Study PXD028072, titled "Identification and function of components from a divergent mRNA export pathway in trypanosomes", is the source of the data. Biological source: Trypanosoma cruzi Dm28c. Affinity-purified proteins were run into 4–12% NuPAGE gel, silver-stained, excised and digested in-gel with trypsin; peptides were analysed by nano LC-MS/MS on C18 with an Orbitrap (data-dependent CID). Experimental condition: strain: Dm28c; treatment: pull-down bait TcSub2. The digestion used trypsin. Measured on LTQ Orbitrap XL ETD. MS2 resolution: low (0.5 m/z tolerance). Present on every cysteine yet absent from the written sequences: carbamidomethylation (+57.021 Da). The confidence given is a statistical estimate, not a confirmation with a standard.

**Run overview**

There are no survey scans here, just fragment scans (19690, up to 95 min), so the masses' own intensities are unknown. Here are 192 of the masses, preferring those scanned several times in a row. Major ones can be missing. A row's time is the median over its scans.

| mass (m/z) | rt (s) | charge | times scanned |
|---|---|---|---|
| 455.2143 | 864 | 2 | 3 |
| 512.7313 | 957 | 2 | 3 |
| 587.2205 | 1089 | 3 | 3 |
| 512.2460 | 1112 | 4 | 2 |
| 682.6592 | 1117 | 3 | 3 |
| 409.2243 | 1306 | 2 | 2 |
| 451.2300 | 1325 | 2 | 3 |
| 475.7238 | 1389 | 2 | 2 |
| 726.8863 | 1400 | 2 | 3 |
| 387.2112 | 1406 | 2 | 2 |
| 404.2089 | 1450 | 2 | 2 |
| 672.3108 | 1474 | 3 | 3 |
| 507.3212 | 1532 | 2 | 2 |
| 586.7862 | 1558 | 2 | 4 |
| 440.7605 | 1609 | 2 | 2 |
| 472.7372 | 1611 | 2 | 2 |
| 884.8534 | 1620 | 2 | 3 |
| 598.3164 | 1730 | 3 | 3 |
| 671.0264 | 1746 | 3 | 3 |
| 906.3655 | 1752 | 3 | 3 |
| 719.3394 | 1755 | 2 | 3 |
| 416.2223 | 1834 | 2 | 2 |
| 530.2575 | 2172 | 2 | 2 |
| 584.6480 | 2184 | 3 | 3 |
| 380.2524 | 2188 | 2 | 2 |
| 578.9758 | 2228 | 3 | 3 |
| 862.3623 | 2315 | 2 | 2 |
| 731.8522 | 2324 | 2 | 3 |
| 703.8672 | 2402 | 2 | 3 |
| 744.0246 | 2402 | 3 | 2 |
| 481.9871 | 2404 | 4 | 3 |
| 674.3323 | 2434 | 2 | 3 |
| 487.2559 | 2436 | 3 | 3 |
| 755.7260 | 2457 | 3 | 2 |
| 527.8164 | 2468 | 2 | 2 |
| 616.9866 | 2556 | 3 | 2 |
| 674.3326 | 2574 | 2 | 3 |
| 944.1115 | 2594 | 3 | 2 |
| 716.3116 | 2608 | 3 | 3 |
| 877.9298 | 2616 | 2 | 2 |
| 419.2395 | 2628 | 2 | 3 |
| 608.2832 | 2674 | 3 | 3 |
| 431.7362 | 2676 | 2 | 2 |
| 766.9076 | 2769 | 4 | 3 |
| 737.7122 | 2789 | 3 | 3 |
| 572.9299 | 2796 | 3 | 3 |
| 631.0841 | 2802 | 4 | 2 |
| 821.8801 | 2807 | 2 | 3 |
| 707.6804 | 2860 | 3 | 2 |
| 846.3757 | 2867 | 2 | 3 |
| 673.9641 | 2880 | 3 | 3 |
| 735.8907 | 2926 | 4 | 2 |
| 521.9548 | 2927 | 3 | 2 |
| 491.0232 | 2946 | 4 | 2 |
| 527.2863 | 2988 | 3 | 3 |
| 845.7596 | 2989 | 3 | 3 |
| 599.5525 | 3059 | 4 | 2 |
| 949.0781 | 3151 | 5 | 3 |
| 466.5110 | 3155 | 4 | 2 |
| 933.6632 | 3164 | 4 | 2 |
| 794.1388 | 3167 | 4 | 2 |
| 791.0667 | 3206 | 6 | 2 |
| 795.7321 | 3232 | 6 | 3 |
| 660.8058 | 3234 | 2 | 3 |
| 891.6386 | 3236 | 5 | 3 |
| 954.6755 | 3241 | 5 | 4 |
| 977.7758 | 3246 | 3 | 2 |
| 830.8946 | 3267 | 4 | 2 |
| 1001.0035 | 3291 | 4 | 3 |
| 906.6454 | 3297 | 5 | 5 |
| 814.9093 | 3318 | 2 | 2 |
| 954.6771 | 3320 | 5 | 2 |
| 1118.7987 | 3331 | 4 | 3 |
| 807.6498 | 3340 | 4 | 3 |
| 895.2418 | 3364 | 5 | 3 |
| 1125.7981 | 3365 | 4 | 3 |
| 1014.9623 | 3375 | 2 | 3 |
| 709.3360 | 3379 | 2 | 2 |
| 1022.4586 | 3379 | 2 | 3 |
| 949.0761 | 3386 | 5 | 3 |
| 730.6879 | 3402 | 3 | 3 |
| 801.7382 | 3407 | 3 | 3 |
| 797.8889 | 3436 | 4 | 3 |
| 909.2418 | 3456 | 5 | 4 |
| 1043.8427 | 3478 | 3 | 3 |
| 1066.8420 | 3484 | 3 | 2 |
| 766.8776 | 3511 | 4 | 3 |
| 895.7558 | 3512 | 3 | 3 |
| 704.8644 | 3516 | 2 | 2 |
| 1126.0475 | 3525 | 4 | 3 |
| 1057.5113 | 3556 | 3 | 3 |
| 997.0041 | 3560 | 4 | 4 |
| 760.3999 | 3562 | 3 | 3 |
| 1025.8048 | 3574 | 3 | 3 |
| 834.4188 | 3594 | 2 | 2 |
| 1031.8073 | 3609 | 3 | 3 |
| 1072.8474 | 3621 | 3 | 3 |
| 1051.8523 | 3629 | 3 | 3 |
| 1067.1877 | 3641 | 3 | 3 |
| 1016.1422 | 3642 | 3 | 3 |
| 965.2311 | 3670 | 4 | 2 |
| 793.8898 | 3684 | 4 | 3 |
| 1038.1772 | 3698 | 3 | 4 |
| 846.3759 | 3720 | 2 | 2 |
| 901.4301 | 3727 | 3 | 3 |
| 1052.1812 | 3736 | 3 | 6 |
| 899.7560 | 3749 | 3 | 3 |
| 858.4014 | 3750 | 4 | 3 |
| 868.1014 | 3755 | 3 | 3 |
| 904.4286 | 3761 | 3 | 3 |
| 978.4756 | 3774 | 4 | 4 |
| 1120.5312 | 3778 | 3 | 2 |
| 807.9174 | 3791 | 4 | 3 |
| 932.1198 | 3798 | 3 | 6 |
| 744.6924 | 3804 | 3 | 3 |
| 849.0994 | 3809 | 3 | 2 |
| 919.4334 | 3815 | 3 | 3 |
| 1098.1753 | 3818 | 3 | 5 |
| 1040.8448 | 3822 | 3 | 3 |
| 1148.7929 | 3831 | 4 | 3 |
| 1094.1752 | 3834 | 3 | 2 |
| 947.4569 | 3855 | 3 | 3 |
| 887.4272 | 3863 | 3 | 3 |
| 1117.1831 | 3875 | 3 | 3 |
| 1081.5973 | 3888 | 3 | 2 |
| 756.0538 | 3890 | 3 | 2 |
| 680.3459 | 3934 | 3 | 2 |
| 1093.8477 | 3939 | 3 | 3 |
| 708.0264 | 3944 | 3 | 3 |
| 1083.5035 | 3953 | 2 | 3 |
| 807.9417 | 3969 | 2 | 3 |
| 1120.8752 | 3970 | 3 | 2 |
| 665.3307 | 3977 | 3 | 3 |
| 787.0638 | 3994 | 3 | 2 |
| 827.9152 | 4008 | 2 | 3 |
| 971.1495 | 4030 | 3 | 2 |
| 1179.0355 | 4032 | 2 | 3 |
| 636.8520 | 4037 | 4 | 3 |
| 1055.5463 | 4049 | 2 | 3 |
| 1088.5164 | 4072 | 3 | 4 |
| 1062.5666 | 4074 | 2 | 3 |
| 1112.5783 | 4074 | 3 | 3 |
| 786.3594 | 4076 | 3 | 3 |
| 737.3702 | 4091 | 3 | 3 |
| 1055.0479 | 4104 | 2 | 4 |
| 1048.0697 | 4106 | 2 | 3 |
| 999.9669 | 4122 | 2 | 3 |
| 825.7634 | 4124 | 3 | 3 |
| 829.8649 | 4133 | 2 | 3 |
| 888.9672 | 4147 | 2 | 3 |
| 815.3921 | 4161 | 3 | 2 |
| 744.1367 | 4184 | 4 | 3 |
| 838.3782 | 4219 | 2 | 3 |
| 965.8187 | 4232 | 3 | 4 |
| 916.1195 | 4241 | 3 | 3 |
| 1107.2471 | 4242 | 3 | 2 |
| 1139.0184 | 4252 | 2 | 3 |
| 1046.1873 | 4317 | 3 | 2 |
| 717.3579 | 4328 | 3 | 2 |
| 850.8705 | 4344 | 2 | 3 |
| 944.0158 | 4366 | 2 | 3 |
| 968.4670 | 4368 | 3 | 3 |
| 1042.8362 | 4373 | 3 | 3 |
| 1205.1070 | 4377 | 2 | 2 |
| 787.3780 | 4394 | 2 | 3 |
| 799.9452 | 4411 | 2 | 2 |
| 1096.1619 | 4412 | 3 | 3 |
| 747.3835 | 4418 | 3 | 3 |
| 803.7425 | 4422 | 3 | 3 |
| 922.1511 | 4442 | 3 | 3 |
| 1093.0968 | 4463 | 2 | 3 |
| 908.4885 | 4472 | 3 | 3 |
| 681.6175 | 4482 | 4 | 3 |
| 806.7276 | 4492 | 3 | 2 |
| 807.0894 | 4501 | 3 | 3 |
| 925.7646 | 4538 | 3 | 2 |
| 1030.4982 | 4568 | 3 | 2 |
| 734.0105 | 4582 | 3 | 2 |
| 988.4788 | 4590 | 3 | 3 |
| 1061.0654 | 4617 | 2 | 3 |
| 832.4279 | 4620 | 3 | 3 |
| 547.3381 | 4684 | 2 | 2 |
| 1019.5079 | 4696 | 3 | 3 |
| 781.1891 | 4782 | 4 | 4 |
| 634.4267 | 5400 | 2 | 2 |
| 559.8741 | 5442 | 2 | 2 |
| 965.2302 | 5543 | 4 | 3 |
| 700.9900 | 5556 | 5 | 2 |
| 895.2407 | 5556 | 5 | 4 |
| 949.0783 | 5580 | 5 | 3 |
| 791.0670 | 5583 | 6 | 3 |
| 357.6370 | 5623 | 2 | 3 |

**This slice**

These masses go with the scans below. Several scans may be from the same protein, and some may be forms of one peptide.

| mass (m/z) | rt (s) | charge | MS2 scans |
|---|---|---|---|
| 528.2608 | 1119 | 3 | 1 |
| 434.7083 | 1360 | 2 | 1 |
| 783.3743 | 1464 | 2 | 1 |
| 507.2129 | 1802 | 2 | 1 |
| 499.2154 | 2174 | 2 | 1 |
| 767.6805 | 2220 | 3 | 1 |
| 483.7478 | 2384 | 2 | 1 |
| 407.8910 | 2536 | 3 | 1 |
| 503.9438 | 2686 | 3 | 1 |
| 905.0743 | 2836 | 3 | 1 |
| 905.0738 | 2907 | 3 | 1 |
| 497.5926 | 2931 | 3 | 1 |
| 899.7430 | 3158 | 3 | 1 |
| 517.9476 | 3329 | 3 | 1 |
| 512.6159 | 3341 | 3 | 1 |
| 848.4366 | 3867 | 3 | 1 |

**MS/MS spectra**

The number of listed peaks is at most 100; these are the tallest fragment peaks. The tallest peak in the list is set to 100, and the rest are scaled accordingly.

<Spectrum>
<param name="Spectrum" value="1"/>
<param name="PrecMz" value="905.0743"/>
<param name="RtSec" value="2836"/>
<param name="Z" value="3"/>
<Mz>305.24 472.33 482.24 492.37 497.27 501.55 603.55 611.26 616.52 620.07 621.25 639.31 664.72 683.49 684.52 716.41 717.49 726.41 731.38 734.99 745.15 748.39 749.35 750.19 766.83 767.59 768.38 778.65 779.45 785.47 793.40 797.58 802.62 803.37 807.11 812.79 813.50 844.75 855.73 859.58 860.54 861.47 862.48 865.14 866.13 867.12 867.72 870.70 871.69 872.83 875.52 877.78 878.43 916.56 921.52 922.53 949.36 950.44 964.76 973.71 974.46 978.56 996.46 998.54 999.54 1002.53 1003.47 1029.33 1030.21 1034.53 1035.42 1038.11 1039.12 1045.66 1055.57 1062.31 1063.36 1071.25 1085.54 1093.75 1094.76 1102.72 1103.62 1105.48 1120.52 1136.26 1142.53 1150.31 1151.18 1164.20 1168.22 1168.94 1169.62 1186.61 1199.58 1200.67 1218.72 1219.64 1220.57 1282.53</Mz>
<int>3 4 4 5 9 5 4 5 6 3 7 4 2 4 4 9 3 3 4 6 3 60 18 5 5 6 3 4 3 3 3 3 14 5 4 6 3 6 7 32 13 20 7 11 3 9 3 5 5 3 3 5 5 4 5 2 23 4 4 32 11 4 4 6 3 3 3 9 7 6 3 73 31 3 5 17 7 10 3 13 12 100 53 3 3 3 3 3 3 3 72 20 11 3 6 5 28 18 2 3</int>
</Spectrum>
Top hit: GGYTMEEDLNATSLNDM[Oxidation]GDSVPKPR - 99%
Fragment annotation:
y4: 497.27
b6-H2O: 621.25
b6: 639.31
y6: 683.49
y13(2+): 716.41
y15(2+): 802.62
y16(2+): 859.58
y23(3+): 867.12
b18-H2O(2+): 949.36
y18(2+): 973.71
b9: 996.46
y9: 1002.53
y19-H2O(2+) or y19-NH3(2+): 1029.33
y19(2+): 1038.11
y20-H2O(2+): 1093.75
y20(2+): 1102.72
y21(2+): 1168.22
y22(2+): 1218.72
b12: 1282.53

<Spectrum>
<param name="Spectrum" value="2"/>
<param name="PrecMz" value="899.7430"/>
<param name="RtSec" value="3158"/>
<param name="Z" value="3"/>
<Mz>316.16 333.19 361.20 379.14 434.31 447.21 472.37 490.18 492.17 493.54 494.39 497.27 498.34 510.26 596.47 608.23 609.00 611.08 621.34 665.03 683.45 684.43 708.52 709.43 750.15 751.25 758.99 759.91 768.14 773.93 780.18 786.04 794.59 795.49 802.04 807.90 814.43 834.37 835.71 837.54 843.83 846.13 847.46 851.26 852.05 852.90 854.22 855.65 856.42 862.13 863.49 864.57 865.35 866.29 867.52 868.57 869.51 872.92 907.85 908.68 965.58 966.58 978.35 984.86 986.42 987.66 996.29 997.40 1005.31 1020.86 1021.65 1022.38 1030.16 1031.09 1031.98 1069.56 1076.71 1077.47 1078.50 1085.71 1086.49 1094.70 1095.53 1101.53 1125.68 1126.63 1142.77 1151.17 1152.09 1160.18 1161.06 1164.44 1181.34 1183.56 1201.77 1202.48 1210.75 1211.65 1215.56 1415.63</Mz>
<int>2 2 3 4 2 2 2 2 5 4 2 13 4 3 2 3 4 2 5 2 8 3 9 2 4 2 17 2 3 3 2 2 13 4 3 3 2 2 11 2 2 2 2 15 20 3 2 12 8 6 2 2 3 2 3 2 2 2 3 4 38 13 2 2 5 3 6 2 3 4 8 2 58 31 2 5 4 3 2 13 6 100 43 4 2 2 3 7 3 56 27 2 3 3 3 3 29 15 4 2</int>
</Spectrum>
Compared with scan 1, the neutral mass is about 15.99 Da lighter. Recurring here: that scan's b9, y4 and y6. Moved by the same mass, divided by the ion's charge: that scan's y9 to 986.42, y13(2+) to 708.52, y15(2+) to 794.59, y16(2+) to 851.26, y18(2+) to 965.58.
Top hit: GGYTMEEDLNATSLNDMGDSVPKPR - 99%
Fragment annotation:
b4-H2O: 361.20
b4: 379.14
b5-H2O: 492.17
y4: 497.27
y4 M+1: 498.34
b5: 510.26
y5: 596.47
b6-H2O: 621.34
y12(2+): 665.03
y6: 683.45
y6 M+1: 684.43
y13(2+): 708.52
y14(2+): 758.99
y15(2+): 794.59
y16(2+): 851.26
y8: 855.65
b8-H2O: 865.35
y18(2+): 965.58
y9: 986.42
b9: 996.29
b9 M+1: 997.40
y19(2+): 1030.16
y20-H2O(2+): 1085.71
y20(2+): 1094.70
y10: 1101.53
y21(2+): 1160.18
y22(2+): 1210.75
y11: 1215.56
y13: 1415.63

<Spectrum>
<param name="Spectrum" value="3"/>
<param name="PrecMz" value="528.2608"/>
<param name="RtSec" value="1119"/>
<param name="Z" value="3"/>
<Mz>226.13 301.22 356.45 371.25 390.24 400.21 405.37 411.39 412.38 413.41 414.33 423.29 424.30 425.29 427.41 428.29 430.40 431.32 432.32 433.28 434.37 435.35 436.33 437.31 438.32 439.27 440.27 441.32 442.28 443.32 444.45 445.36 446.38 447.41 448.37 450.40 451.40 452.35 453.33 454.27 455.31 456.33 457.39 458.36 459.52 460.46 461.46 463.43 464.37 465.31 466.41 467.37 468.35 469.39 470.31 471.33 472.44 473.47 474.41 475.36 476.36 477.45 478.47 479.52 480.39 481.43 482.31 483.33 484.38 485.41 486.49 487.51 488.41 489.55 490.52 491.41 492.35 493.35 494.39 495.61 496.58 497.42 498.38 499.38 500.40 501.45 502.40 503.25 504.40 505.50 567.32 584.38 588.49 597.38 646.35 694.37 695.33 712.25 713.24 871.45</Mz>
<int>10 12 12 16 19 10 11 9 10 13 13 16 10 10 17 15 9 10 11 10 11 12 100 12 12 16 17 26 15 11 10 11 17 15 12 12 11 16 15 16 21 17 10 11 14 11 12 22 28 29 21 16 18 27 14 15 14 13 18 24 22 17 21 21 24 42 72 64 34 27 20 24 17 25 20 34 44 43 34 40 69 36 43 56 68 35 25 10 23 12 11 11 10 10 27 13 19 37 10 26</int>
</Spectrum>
Top hit: QAQQQQPQQQSQR - 90%
Fragment annotation:
y3: 390.24
b7(2+): 405.37
y7(2+): 436.33
b8(2+): 469.39
y8(2+): 500.40
b5: 584.38
b10(2+): 597.38
y5: 646.35
b6: 712.25
b6 M+1: 713.24
y7: 871.45

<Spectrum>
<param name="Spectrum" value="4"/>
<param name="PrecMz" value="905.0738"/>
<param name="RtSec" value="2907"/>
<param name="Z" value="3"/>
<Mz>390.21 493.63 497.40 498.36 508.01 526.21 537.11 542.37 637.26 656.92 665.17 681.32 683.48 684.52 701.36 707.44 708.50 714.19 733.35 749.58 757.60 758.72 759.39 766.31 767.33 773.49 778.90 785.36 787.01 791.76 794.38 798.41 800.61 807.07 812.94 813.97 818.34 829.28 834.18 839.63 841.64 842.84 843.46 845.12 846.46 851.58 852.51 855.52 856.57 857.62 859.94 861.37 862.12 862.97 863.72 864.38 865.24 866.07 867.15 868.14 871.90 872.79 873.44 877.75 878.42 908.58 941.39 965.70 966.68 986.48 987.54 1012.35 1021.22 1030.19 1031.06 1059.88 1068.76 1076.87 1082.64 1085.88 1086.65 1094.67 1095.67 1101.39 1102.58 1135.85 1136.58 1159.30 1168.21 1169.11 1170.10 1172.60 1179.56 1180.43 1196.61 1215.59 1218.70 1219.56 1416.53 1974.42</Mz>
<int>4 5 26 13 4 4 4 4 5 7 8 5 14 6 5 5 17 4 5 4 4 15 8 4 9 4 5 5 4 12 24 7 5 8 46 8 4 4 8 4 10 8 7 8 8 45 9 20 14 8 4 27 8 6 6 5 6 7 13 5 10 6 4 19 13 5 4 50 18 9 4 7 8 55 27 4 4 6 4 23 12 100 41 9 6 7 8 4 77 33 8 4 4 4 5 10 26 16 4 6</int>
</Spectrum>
Same precursor as scan 1. A modification may sit on another residue here, which would move the fragments between the two sites. The peaks in common include that scan's y4, y6, y21(2+), y22(2+) and y23(3+).
Top hit: GGYTM[Oxidation]EEDLNATSLNDMGDSVPKPR - 99%
Fragment annotation:
y4: 497.40
b5: 526.21
b6-H2O: 637.26
y12(2+): 665.17
y6: 683.48
y13(2+): 708.50
y14(2+): 758.72
b7-H2O: 766.31
y15(2+): 794.38
y7: 798.41
b15(2+): 807.07
y22(3+): 812.94
y16(2+): 851.58
y8: 855.52
y8 M+1: 856.57
b16(2+): 864.38
y23(3+): 867.15
y18(2+): 965.70
y9: 986.48
y9 M+1: 987.54
b9: 1012.35
y19(2+): 1030.19
y20(2+): 1094.67
y10: 1101.39
y10 M+1: 1102.58
y21(2+): 1168.21
b11-H2O: 1179.56
b11-NH3: 1180.43
y11: 1215.59
y22(2+): 1218.70

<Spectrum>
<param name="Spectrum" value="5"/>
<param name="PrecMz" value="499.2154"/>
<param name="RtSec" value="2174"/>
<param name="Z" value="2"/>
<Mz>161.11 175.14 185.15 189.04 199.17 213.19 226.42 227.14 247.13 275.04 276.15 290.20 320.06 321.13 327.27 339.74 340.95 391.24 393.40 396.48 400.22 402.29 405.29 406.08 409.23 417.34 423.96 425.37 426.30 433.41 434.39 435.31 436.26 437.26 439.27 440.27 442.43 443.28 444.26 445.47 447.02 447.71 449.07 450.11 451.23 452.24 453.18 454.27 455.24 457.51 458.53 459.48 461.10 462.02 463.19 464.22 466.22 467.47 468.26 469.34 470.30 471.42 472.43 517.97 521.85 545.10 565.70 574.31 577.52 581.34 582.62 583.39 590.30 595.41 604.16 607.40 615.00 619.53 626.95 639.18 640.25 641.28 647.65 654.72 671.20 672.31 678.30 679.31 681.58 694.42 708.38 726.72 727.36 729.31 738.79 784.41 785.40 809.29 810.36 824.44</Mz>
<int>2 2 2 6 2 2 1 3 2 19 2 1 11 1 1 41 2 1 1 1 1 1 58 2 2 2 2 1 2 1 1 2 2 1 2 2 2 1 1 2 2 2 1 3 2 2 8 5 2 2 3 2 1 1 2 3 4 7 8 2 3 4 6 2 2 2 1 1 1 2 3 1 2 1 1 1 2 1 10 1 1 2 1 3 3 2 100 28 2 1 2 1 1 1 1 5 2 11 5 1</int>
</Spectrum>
Top hit: GMMPQYDR - 99%
Fragment annotation:
y1: 175.14
b2: 189.04
b3: 320.06
y5(2+): 339.74
y6(2+): 405.29
y3: 453.18
b5: 545.10
y4: 581.34
y5: 678.30
y5 M+1: 679.31
y6: 809.29
y6 M+1: 810.36

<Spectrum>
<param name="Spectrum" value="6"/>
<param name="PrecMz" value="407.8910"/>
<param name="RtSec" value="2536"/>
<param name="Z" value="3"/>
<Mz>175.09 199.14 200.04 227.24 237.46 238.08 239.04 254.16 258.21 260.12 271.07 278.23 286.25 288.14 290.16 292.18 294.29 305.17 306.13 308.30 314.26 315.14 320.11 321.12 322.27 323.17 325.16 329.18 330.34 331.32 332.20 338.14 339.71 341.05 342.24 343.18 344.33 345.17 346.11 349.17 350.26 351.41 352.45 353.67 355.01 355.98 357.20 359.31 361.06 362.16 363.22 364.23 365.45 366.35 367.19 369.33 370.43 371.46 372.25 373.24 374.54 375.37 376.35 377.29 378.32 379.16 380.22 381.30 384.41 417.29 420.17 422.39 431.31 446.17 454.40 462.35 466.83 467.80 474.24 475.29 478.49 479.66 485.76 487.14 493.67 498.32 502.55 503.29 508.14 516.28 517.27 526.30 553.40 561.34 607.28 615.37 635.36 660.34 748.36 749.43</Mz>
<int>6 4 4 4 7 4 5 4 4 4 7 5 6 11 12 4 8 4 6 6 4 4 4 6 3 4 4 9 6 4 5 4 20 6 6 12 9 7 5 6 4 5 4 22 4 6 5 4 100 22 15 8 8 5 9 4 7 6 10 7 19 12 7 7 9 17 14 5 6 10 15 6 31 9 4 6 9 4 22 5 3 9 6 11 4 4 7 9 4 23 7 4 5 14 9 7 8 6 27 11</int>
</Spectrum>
Top hit: VRYTDLIADR - 95%
Fragment annotation:
y1: 175.09
y2: 290.16
y3: 361.06
y3 M+1: 362.16
b6(2+): 374.54
b7(2+): 431.31
b8(2+): 466.83
y4: 474.24
y4 M+1: 475.29
b4-NH3: 503.29
b5: 635.36
b6: 748.36
b6 M+1: 749.43

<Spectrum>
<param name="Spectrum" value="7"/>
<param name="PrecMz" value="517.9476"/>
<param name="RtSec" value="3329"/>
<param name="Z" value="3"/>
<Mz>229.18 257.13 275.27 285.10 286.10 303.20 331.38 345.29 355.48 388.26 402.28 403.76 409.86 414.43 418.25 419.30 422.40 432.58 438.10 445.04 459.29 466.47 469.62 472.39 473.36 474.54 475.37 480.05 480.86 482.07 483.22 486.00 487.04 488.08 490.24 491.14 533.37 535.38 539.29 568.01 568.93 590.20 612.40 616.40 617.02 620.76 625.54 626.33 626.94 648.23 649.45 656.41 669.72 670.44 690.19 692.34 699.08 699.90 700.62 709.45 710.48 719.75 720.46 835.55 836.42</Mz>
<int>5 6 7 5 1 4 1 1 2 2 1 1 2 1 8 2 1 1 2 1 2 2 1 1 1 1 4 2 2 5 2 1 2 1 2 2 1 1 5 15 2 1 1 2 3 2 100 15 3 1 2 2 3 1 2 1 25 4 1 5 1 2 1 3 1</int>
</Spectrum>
Top hit: [Acetyl]-LFDDGPRPPIVQR - 85% or none of these - 15%
Fragment annotation:
a2: 275.27
b3: 418.25
b3 M+1: 419.30
y12(3+): 466.47
y8(2+): 482.07
y10(2+): 568.01
y11(2+) or b11(2+): 625.54
y12(2+): 699.08
y6: 709.45
y6 M+1: 710.48

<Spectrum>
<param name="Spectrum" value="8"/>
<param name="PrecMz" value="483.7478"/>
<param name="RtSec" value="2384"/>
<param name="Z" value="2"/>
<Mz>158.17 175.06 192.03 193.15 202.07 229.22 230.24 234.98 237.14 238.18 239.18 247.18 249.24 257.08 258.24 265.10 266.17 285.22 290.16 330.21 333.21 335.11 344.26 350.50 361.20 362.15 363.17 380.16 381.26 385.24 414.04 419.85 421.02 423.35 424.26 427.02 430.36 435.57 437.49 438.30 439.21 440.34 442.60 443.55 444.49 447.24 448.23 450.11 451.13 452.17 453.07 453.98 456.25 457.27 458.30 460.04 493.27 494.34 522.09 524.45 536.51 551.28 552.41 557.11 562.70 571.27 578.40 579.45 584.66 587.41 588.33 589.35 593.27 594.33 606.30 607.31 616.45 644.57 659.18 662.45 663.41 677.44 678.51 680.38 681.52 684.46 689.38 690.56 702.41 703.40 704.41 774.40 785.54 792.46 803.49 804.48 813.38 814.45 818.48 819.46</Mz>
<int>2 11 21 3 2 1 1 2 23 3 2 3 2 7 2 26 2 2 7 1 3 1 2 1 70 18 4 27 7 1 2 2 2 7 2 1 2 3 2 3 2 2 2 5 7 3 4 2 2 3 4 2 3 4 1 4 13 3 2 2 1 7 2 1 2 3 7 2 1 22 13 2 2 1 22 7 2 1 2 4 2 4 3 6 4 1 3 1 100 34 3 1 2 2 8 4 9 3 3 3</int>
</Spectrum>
Compared with scan 6, the neutral mass is about 255.17 Da lighter. The peaks in common include that scan's y1, y2 and y3. Moved by the same mass: scan 6's b5 to 380.16 (b3 here), b6 to 493.27 (b4 here).
Top hit: YTDLIADR - 99%
Fragment annotation:
y1: 175.06
a2: 237.14
b2-H2O: 247.18
b2: 265.10
y2: 290.16
y3: 361.20
b3: 380.16
b3 M+1: 381.26
y4-H2O: 456.25
y4-NH3: 457.27
y4-NH3 M+1: 458.30
b4: 493.27
b4 M+1: 494.34
y5: 587.41
b5: 606.30
b5 M+1: 607.31
b6: 677.44
y6: 702.41
y6 M+1: 703.40
b7: 792.46
y7: 803.49
y7 M+1: 804.48

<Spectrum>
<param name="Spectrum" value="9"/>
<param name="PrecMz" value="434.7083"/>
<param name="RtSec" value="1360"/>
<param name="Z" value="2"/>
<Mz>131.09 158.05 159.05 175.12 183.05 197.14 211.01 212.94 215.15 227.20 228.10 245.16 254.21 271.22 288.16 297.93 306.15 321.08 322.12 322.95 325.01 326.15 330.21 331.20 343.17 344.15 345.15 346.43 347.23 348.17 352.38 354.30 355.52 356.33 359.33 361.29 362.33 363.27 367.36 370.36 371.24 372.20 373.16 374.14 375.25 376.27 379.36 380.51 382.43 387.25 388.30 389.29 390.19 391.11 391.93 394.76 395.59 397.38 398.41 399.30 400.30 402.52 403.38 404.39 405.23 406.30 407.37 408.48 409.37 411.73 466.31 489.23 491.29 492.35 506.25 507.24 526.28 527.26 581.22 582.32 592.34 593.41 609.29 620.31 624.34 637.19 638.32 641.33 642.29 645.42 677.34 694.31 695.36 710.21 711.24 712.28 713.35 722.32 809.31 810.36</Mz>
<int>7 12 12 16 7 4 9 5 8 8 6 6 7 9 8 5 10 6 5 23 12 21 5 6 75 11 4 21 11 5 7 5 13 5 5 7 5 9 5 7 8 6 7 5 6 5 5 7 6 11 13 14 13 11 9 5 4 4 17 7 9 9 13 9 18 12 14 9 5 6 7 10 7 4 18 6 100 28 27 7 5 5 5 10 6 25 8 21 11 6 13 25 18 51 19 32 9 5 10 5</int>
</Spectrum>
Top hit: RADYMGR - 98%
Fragment annotation:
y1-NH3: 158.05
y1: 175.12
y2-NH3: 215.15
b3-NH3: 326.15
b3: 343.17
y3: 363.27
b4-NH3: 489.23
b4: 506.25
b4 M+1: 507.24
y4: 526.28
y4 M+1: 527.26
a5: 609.29
b5: 637.19
b5 M+1: 638.32
y5: 641.33
y5 M+1: 642.29
b6: 694.31
y6: 712.28
y6 M+1: 713.35

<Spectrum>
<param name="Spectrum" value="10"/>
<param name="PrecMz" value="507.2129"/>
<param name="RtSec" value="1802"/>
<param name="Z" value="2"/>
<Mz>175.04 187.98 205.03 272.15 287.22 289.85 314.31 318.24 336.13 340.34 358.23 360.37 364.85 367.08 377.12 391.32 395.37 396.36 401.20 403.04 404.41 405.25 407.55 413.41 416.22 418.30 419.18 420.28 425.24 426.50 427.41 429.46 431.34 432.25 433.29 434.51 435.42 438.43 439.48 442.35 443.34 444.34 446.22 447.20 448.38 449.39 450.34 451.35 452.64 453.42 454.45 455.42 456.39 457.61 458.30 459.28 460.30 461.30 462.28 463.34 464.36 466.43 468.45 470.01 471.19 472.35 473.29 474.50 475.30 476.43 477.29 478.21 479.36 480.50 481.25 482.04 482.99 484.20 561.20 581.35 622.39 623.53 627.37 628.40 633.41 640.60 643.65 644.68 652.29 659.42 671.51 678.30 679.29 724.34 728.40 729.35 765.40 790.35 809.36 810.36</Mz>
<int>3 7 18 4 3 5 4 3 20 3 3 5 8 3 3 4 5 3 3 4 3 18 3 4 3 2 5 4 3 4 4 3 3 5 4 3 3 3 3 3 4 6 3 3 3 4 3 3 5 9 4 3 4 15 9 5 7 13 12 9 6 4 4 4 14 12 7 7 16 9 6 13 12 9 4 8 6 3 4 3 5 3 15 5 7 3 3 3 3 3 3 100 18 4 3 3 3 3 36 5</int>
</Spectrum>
Relative to scan 5, this peptide measures about 16.00 Da heavier. The peaks in common include scan 5's y1, y4, y5 and y6. Shifted by that mass: scan 5's b2 to 205.03, b3 to 336.13, b5 to 561.20.
Top hit: GM[Oxidation]MPQYDR - 99%
Fragment annotation:
y1: 175.04
b2: 205.03
y2-H2O: 272.15
b3: 336.13
y6(2+) or a4: 405.25
b5: 561.20
y4: 581.35
y5: 678.30
y5 M+1: 679.29
b6: 724.34
y6: 809.36
y6 M+1: 810.36

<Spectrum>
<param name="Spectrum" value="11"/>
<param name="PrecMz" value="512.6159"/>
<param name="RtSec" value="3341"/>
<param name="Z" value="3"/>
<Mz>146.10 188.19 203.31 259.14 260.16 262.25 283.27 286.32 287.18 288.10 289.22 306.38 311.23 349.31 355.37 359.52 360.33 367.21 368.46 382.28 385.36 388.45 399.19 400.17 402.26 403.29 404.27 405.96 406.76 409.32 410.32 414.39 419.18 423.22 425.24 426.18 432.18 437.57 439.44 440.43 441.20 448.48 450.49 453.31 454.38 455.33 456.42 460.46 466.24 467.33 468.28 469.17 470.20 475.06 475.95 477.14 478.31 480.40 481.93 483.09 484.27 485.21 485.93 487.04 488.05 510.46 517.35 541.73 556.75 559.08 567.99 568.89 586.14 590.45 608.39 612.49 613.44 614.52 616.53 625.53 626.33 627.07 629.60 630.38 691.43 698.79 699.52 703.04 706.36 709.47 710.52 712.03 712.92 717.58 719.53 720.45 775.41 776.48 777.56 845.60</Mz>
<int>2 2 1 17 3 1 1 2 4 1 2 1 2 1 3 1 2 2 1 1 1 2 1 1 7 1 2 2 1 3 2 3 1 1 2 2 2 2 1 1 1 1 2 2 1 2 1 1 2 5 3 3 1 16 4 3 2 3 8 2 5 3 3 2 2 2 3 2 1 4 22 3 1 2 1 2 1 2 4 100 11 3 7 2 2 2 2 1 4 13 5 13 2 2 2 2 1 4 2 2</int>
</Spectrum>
Top hit: [Delta:H(2)C(2)]-LFDDGPRPPIVQR - 65% or none of these - 35%
Fragment annotation:
a2 or b4(2+): 259.14
b2: 287.18
y6(2+): 355.37
b7(2+): 414.39
y8(2+): 481.93
b4: 517.35
y10(2+) or b10(2+): 567.99
y11(2+): 625.53
y6: 709.47
y6 M+1: 710.52

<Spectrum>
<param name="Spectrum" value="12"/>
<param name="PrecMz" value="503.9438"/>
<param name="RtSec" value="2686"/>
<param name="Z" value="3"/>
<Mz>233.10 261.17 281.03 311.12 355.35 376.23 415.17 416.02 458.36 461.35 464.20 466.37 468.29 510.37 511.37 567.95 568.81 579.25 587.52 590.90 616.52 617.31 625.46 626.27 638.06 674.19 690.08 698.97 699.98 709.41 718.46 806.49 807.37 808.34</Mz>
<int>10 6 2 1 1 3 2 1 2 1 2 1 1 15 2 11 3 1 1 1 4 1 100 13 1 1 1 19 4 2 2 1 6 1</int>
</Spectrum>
Against scan 7, this peptide measures about 42.01 Da lighter. The peaks in common include scan 7's y6, y10(2+) and y12(2+). Shifted by that mass: that scan's b3 to 376.23.
Top hit: LFDDGPRPPIVQR - 90%
Fragment annotation:
a2: 233.10
b2: 261.17
b3: 376.23
y9(2+): 510.37
y10(2+): 567.95
y11-H2O(2+): 616.52
y11(2+): 625.46
y12(2+): 698.97
y6: 709.41

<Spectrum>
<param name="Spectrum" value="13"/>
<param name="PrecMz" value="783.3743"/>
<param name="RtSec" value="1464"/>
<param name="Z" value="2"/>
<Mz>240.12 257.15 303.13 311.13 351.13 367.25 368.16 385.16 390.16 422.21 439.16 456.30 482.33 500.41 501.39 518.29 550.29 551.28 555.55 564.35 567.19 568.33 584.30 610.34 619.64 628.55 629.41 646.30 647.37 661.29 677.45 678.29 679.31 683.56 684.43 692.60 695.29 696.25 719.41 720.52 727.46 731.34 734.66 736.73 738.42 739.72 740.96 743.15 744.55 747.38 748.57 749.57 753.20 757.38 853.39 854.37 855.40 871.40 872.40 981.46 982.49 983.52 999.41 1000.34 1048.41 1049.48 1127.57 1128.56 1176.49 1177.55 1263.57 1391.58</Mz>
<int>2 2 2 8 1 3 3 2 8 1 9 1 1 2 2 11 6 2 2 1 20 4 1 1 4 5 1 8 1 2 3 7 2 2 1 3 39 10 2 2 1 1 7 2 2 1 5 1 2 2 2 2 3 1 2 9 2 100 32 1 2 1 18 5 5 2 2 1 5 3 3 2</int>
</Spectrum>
Relative to scan 3, the neutral mass is about 17.03 Da lighter. Recurring here: scan 3's y3, y5 and y7. Moved by the same mass: that scan's b5 to 567.19, b6 to 695.29.
Top hit: [Gln->pyro-Glu]-QAQQQQPQQQSQR - 99%
Fragment annotation:
y2: 303.13
b3: 311.13
y3: 390.16
b4: 439.16
y4: 518.29
b5-NH3: 550.29
b5-NH3 M+1: 551.28
b5: 567.19
b5 M+1: 568.33
y5: 646.30
y5 M+1: 647.37
b6-NH3: 678.29
b6-NH3 M+1: 679.31
b6: 695.29
b6 M+1: 696.25
y7-NH3: 854.37
y7-NH3 M+1: 855.40
y7: 871.40
y7 M+1: 872.40
y8: 999.41
y8 M+1: 1000.34
b9: 1048.41
b9 M+1: 1049.48
y9: 1127.57
y9 M+1: 1128.56
b10: 1176.49
b10 M+1: 1177.55
b11: 1263.57
b12: 1391.58

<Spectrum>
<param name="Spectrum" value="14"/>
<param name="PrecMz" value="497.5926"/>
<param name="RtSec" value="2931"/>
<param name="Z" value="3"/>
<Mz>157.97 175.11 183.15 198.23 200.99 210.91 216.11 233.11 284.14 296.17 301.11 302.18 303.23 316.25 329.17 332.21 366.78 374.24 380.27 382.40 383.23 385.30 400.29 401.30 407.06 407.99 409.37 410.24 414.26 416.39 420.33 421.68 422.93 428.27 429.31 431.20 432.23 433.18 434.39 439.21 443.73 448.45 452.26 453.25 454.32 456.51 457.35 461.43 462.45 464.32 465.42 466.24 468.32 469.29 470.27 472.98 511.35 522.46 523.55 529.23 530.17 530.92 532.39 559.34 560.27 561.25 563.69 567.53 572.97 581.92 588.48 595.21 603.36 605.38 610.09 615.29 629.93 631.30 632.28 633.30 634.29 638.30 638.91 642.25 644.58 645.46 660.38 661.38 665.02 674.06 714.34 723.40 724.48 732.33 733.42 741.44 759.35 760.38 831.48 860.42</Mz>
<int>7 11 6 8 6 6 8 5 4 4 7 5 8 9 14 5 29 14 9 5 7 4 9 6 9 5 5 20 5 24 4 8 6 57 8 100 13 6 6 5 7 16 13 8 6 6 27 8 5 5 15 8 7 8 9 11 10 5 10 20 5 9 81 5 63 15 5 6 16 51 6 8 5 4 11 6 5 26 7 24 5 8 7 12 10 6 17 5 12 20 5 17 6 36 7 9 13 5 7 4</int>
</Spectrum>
Top hit: GSALVTMVTAEGAQR - 99%
Fragment annotation:
y1: 175.11
b3: 216.11
y2: 303.23
y6(2+): 316.25
b4: 329.17
y7(2+): 366.78
y3: 374.24
b8(2+): 380.27
a5: 400.29
b5-H2O: 410.24
y8(2+): 416.39
b9-H2O(2+): 421.68
b5: 428.27
b5 M+1: 429.31
y4: 431.20
y4 M+1: 432.23
b10-H2O(2+): 457.35
b6-H2O: 511.35
b6: 529.23
b6 M+1: 530.17
b11(2+): 530.92
y10(2+): 532.39
y5: 560.27
y5 M+1: 561.25
y11-H2O(2+): 572.97
y11(2+): 581.92
y6: 631.30
y6 M+1: 632.28
y12(2+): 638.30
b7: 660.38
b7 M+1: 661.38
y13-H2O(2+): 665.02
y13(2+): 674.06
y7: 732.33
y7 M+1: 733.42
b8: 759.35
b8 M+1: 760.38
y8: 831.48
b9: 860.42

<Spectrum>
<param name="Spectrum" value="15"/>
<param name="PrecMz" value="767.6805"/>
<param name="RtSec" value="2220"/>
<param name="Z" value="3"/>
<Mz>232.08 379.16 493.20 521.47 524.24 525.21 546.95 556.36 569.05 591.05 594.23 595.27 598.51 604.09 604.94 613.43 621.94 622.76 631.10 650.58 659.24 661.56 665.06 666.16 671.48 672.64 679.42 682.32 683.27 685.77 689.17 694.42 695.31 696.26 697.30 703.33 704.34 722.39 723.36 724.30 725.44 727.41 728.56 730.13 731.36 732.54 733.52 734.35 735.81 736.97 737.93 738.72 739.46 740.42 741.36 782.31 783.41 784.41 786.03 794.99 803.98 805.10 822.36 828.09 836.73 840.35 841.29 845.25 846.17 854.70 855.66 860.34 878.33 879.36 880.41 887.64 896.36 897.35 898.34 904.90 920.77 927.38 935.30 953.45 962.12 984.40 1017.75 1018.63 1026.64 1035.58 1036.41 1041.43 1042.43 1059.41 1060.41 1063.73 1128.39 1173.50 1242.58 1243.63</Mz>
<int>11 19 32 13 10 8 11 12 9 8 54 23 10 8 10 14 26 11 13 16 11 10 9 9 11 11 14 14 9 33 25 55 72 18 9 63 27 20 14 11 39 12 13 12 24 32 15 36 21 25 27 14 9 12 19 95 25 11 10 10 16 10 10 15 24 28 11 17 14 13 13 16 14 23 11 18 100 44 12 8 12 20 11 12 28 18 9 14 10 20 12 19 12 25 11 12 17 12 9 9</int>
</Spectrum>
Top hit: FRGYTGASSGGSNYNSTTNFGR - 99%
Fragment annotation:
y2: 232.08
y3: 379.16
y4: 493.20
b4: 524.24
y5: 594.23
y5 M+1: 595.27
b13(2+) or y11-H2O(2+): 621.94
y12(2+): 659.24
b6: 682.32
b14-H2O(2+): 694.42
y6: 695.31
y6 M+1: 696.26
b14(2+): 703.33
y14(2+): 731.36
y7: 782.31
y7 M+1: 783.41
b16(2+): 803.98
b8-H2O: 822.36
b8: 840.35
b8 M+1: 841.29
y8-H2O: 878.33
y8-NH3: 879.36
y8-NH3 M+1: 880.41
y8: 896.36
y8 M+1: 897.35
b18(2+): 904.90
b9: 927.38
b10: 984.40
b20(2+): 1035.58
b11: 1041.43
y9: 1059.41
y9 M+1: 1060.41
b12: 1128.39
y10: 1173.50
b13: 1242.58
b13 M+1: 1243.63

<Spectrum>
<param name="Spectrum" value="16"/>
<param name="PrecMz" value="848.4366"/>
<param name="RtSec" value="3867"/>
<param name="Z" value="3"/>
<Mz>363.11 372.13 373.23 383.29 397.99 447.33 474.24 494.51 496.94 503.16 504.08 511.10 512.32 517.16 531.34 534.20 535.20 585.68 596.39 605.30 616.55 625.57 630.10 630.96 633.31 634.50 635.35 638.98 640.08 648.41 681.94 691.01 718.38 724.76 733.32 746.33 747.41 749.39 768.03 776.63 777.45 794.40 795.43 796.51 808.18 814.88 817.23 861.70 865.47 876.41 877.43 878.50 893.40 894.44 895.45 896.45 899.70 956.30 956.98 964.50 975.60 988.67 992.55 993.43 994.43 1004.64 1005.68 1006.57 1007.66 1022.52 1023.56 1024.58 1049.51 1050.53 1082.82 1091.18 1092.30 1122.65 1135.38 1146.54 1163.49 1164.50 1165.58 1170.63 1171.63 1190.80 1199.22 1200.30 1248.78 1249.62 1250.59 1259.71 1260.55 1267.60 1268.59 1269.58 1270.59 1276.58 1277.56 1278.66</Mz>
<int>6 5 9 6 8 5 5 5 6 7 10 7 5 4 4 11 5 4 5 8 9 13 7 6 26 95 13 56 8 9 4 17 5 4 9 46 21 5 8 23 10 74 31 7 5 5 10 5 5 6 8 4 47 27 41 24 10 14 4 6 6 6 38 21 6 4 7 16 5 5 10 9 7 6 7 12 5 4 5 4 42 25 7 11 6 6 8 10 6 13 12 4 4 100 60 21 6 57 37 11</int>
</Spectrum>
Top hit: [Gln->pyro-Glu]-QNHGNVLFVGNLPFQTPWQHVK - 99%
Fragment annotation:
b3: 363.11
y3: 383.29
b5-NH3: 517.16
b5: 534.20
b5 M+1: 535.20
a6: 605.30
b6: 633.31
y10(2+): 634.50
b12(2+): 638.98
y11(2+): 691.01
b7: 746.33
b7 M+1: 747.41
y13(2+): 776.63
y6: 794.40
y6 M+1: 795.43
b8-NH3: 876.41
y7-H2O: 877.43
b8: 893.40
b8 M+1: 894.44
y7: 895.45
y7 M+1: 896.45
y15(2+): 899.70
y16(2+): 956.30
b9: 992.55
b9 M+1: 993.43
y8-NH3: 1006.57
y8-NH3 M+1: 1007.66
y8: 1023.56
b10: 1049.51
b10 M+1: 1050.53
y19(2+): 1091.18
b11-NH3: 1146.54
b11: 1163.49
b11 M+1: 1164.50
y9: 1170.63
y9 M+1: 1171.63
b21(2+): 1199.22
y10-H2O: 1249.62
y10: 1267.60
y10 M+1: 1268.59
b12: 1276.58
b12 M+1: 1277.56

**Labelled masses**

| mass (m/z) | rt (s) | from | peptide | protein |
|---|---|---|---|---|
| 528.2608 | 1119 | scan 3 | QAQQQQPQQQSQR | RNA-binding protein (V5BNY3) |
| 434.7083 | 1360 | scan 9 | RADYMGR | RNA-binding protein (V5BNY3) |
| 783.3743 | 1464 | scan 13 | [Gln->pyro-Glu]-QAQQQQPQQQSQR | RNA-binding protein (V5BNY3) |
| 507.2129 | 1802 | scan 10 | GM[Oxidation]MPQYDR | RNA-binding protein (V5BNY3) |
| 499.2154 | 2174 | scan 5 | GMMPQYDR | RNA-binding protein (V5BNY3) |
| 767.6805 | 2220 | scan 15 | FRGYTGASSGGSNYNSTTNFGR | RNA-binding protein (V5BNY3) |
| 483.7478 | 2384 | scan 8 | YTDLIADR | RNA-binding protein (V5BNY3) |
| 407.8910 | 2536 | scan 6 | VRYTDLIADR | RNA-binding protein (V5BNY3) |
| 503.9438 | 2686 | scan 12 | LFDDGPRPPIVQR | RNA-binding protein (V5BNY3) |
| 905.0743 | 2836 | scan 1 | GGYTMEEDLNATSLNDM[Oxidation]GDSVPKPR | RNA-binding protein (V5BNY3) |
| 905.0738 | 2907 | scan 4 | GGYTM[Oxidation]EEDLNATSLNDMGDSVPKPR | RNA-binding protein (V5BNY3) |
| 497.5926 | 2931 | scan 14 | GSALVTMVTAEGAQR | RNA-binding protein (V5BNY3) |
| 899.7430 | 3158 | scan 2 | GGYTMEEDLNATSLNDMGDSVPKPR | RNA-binding protein (V5BNY3) |
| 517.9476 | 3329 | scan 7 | [Acetyl]-LFDDGPRPPIVQR | RNA-binding protein (V5BNY3) |
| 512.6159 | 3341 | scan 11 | [Delta:H(2)C(2)]-LFDDGPRPPIVQR (uncertain) | RNA-binding protein (V5BNY3), if the peptide is right |
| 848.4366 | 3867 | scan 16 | [Gln->pyro-Glu]-QNHGNVLFVGNLPFQTPWQHVK | RNA-binding protein (V5BNY3) |

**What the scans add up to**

- Scans 1, 2, 3, 4, 5, 6, 7, 8, 9, 10, 12, 13, 14, 15 and 16: 10 peptides of RNA-binding protein (TCDM_03380, V5BNY3). These scans cover residues 22-43, 52-61, 67-81 and 100-187 of its 276 residues. Scan 11 may belong here too.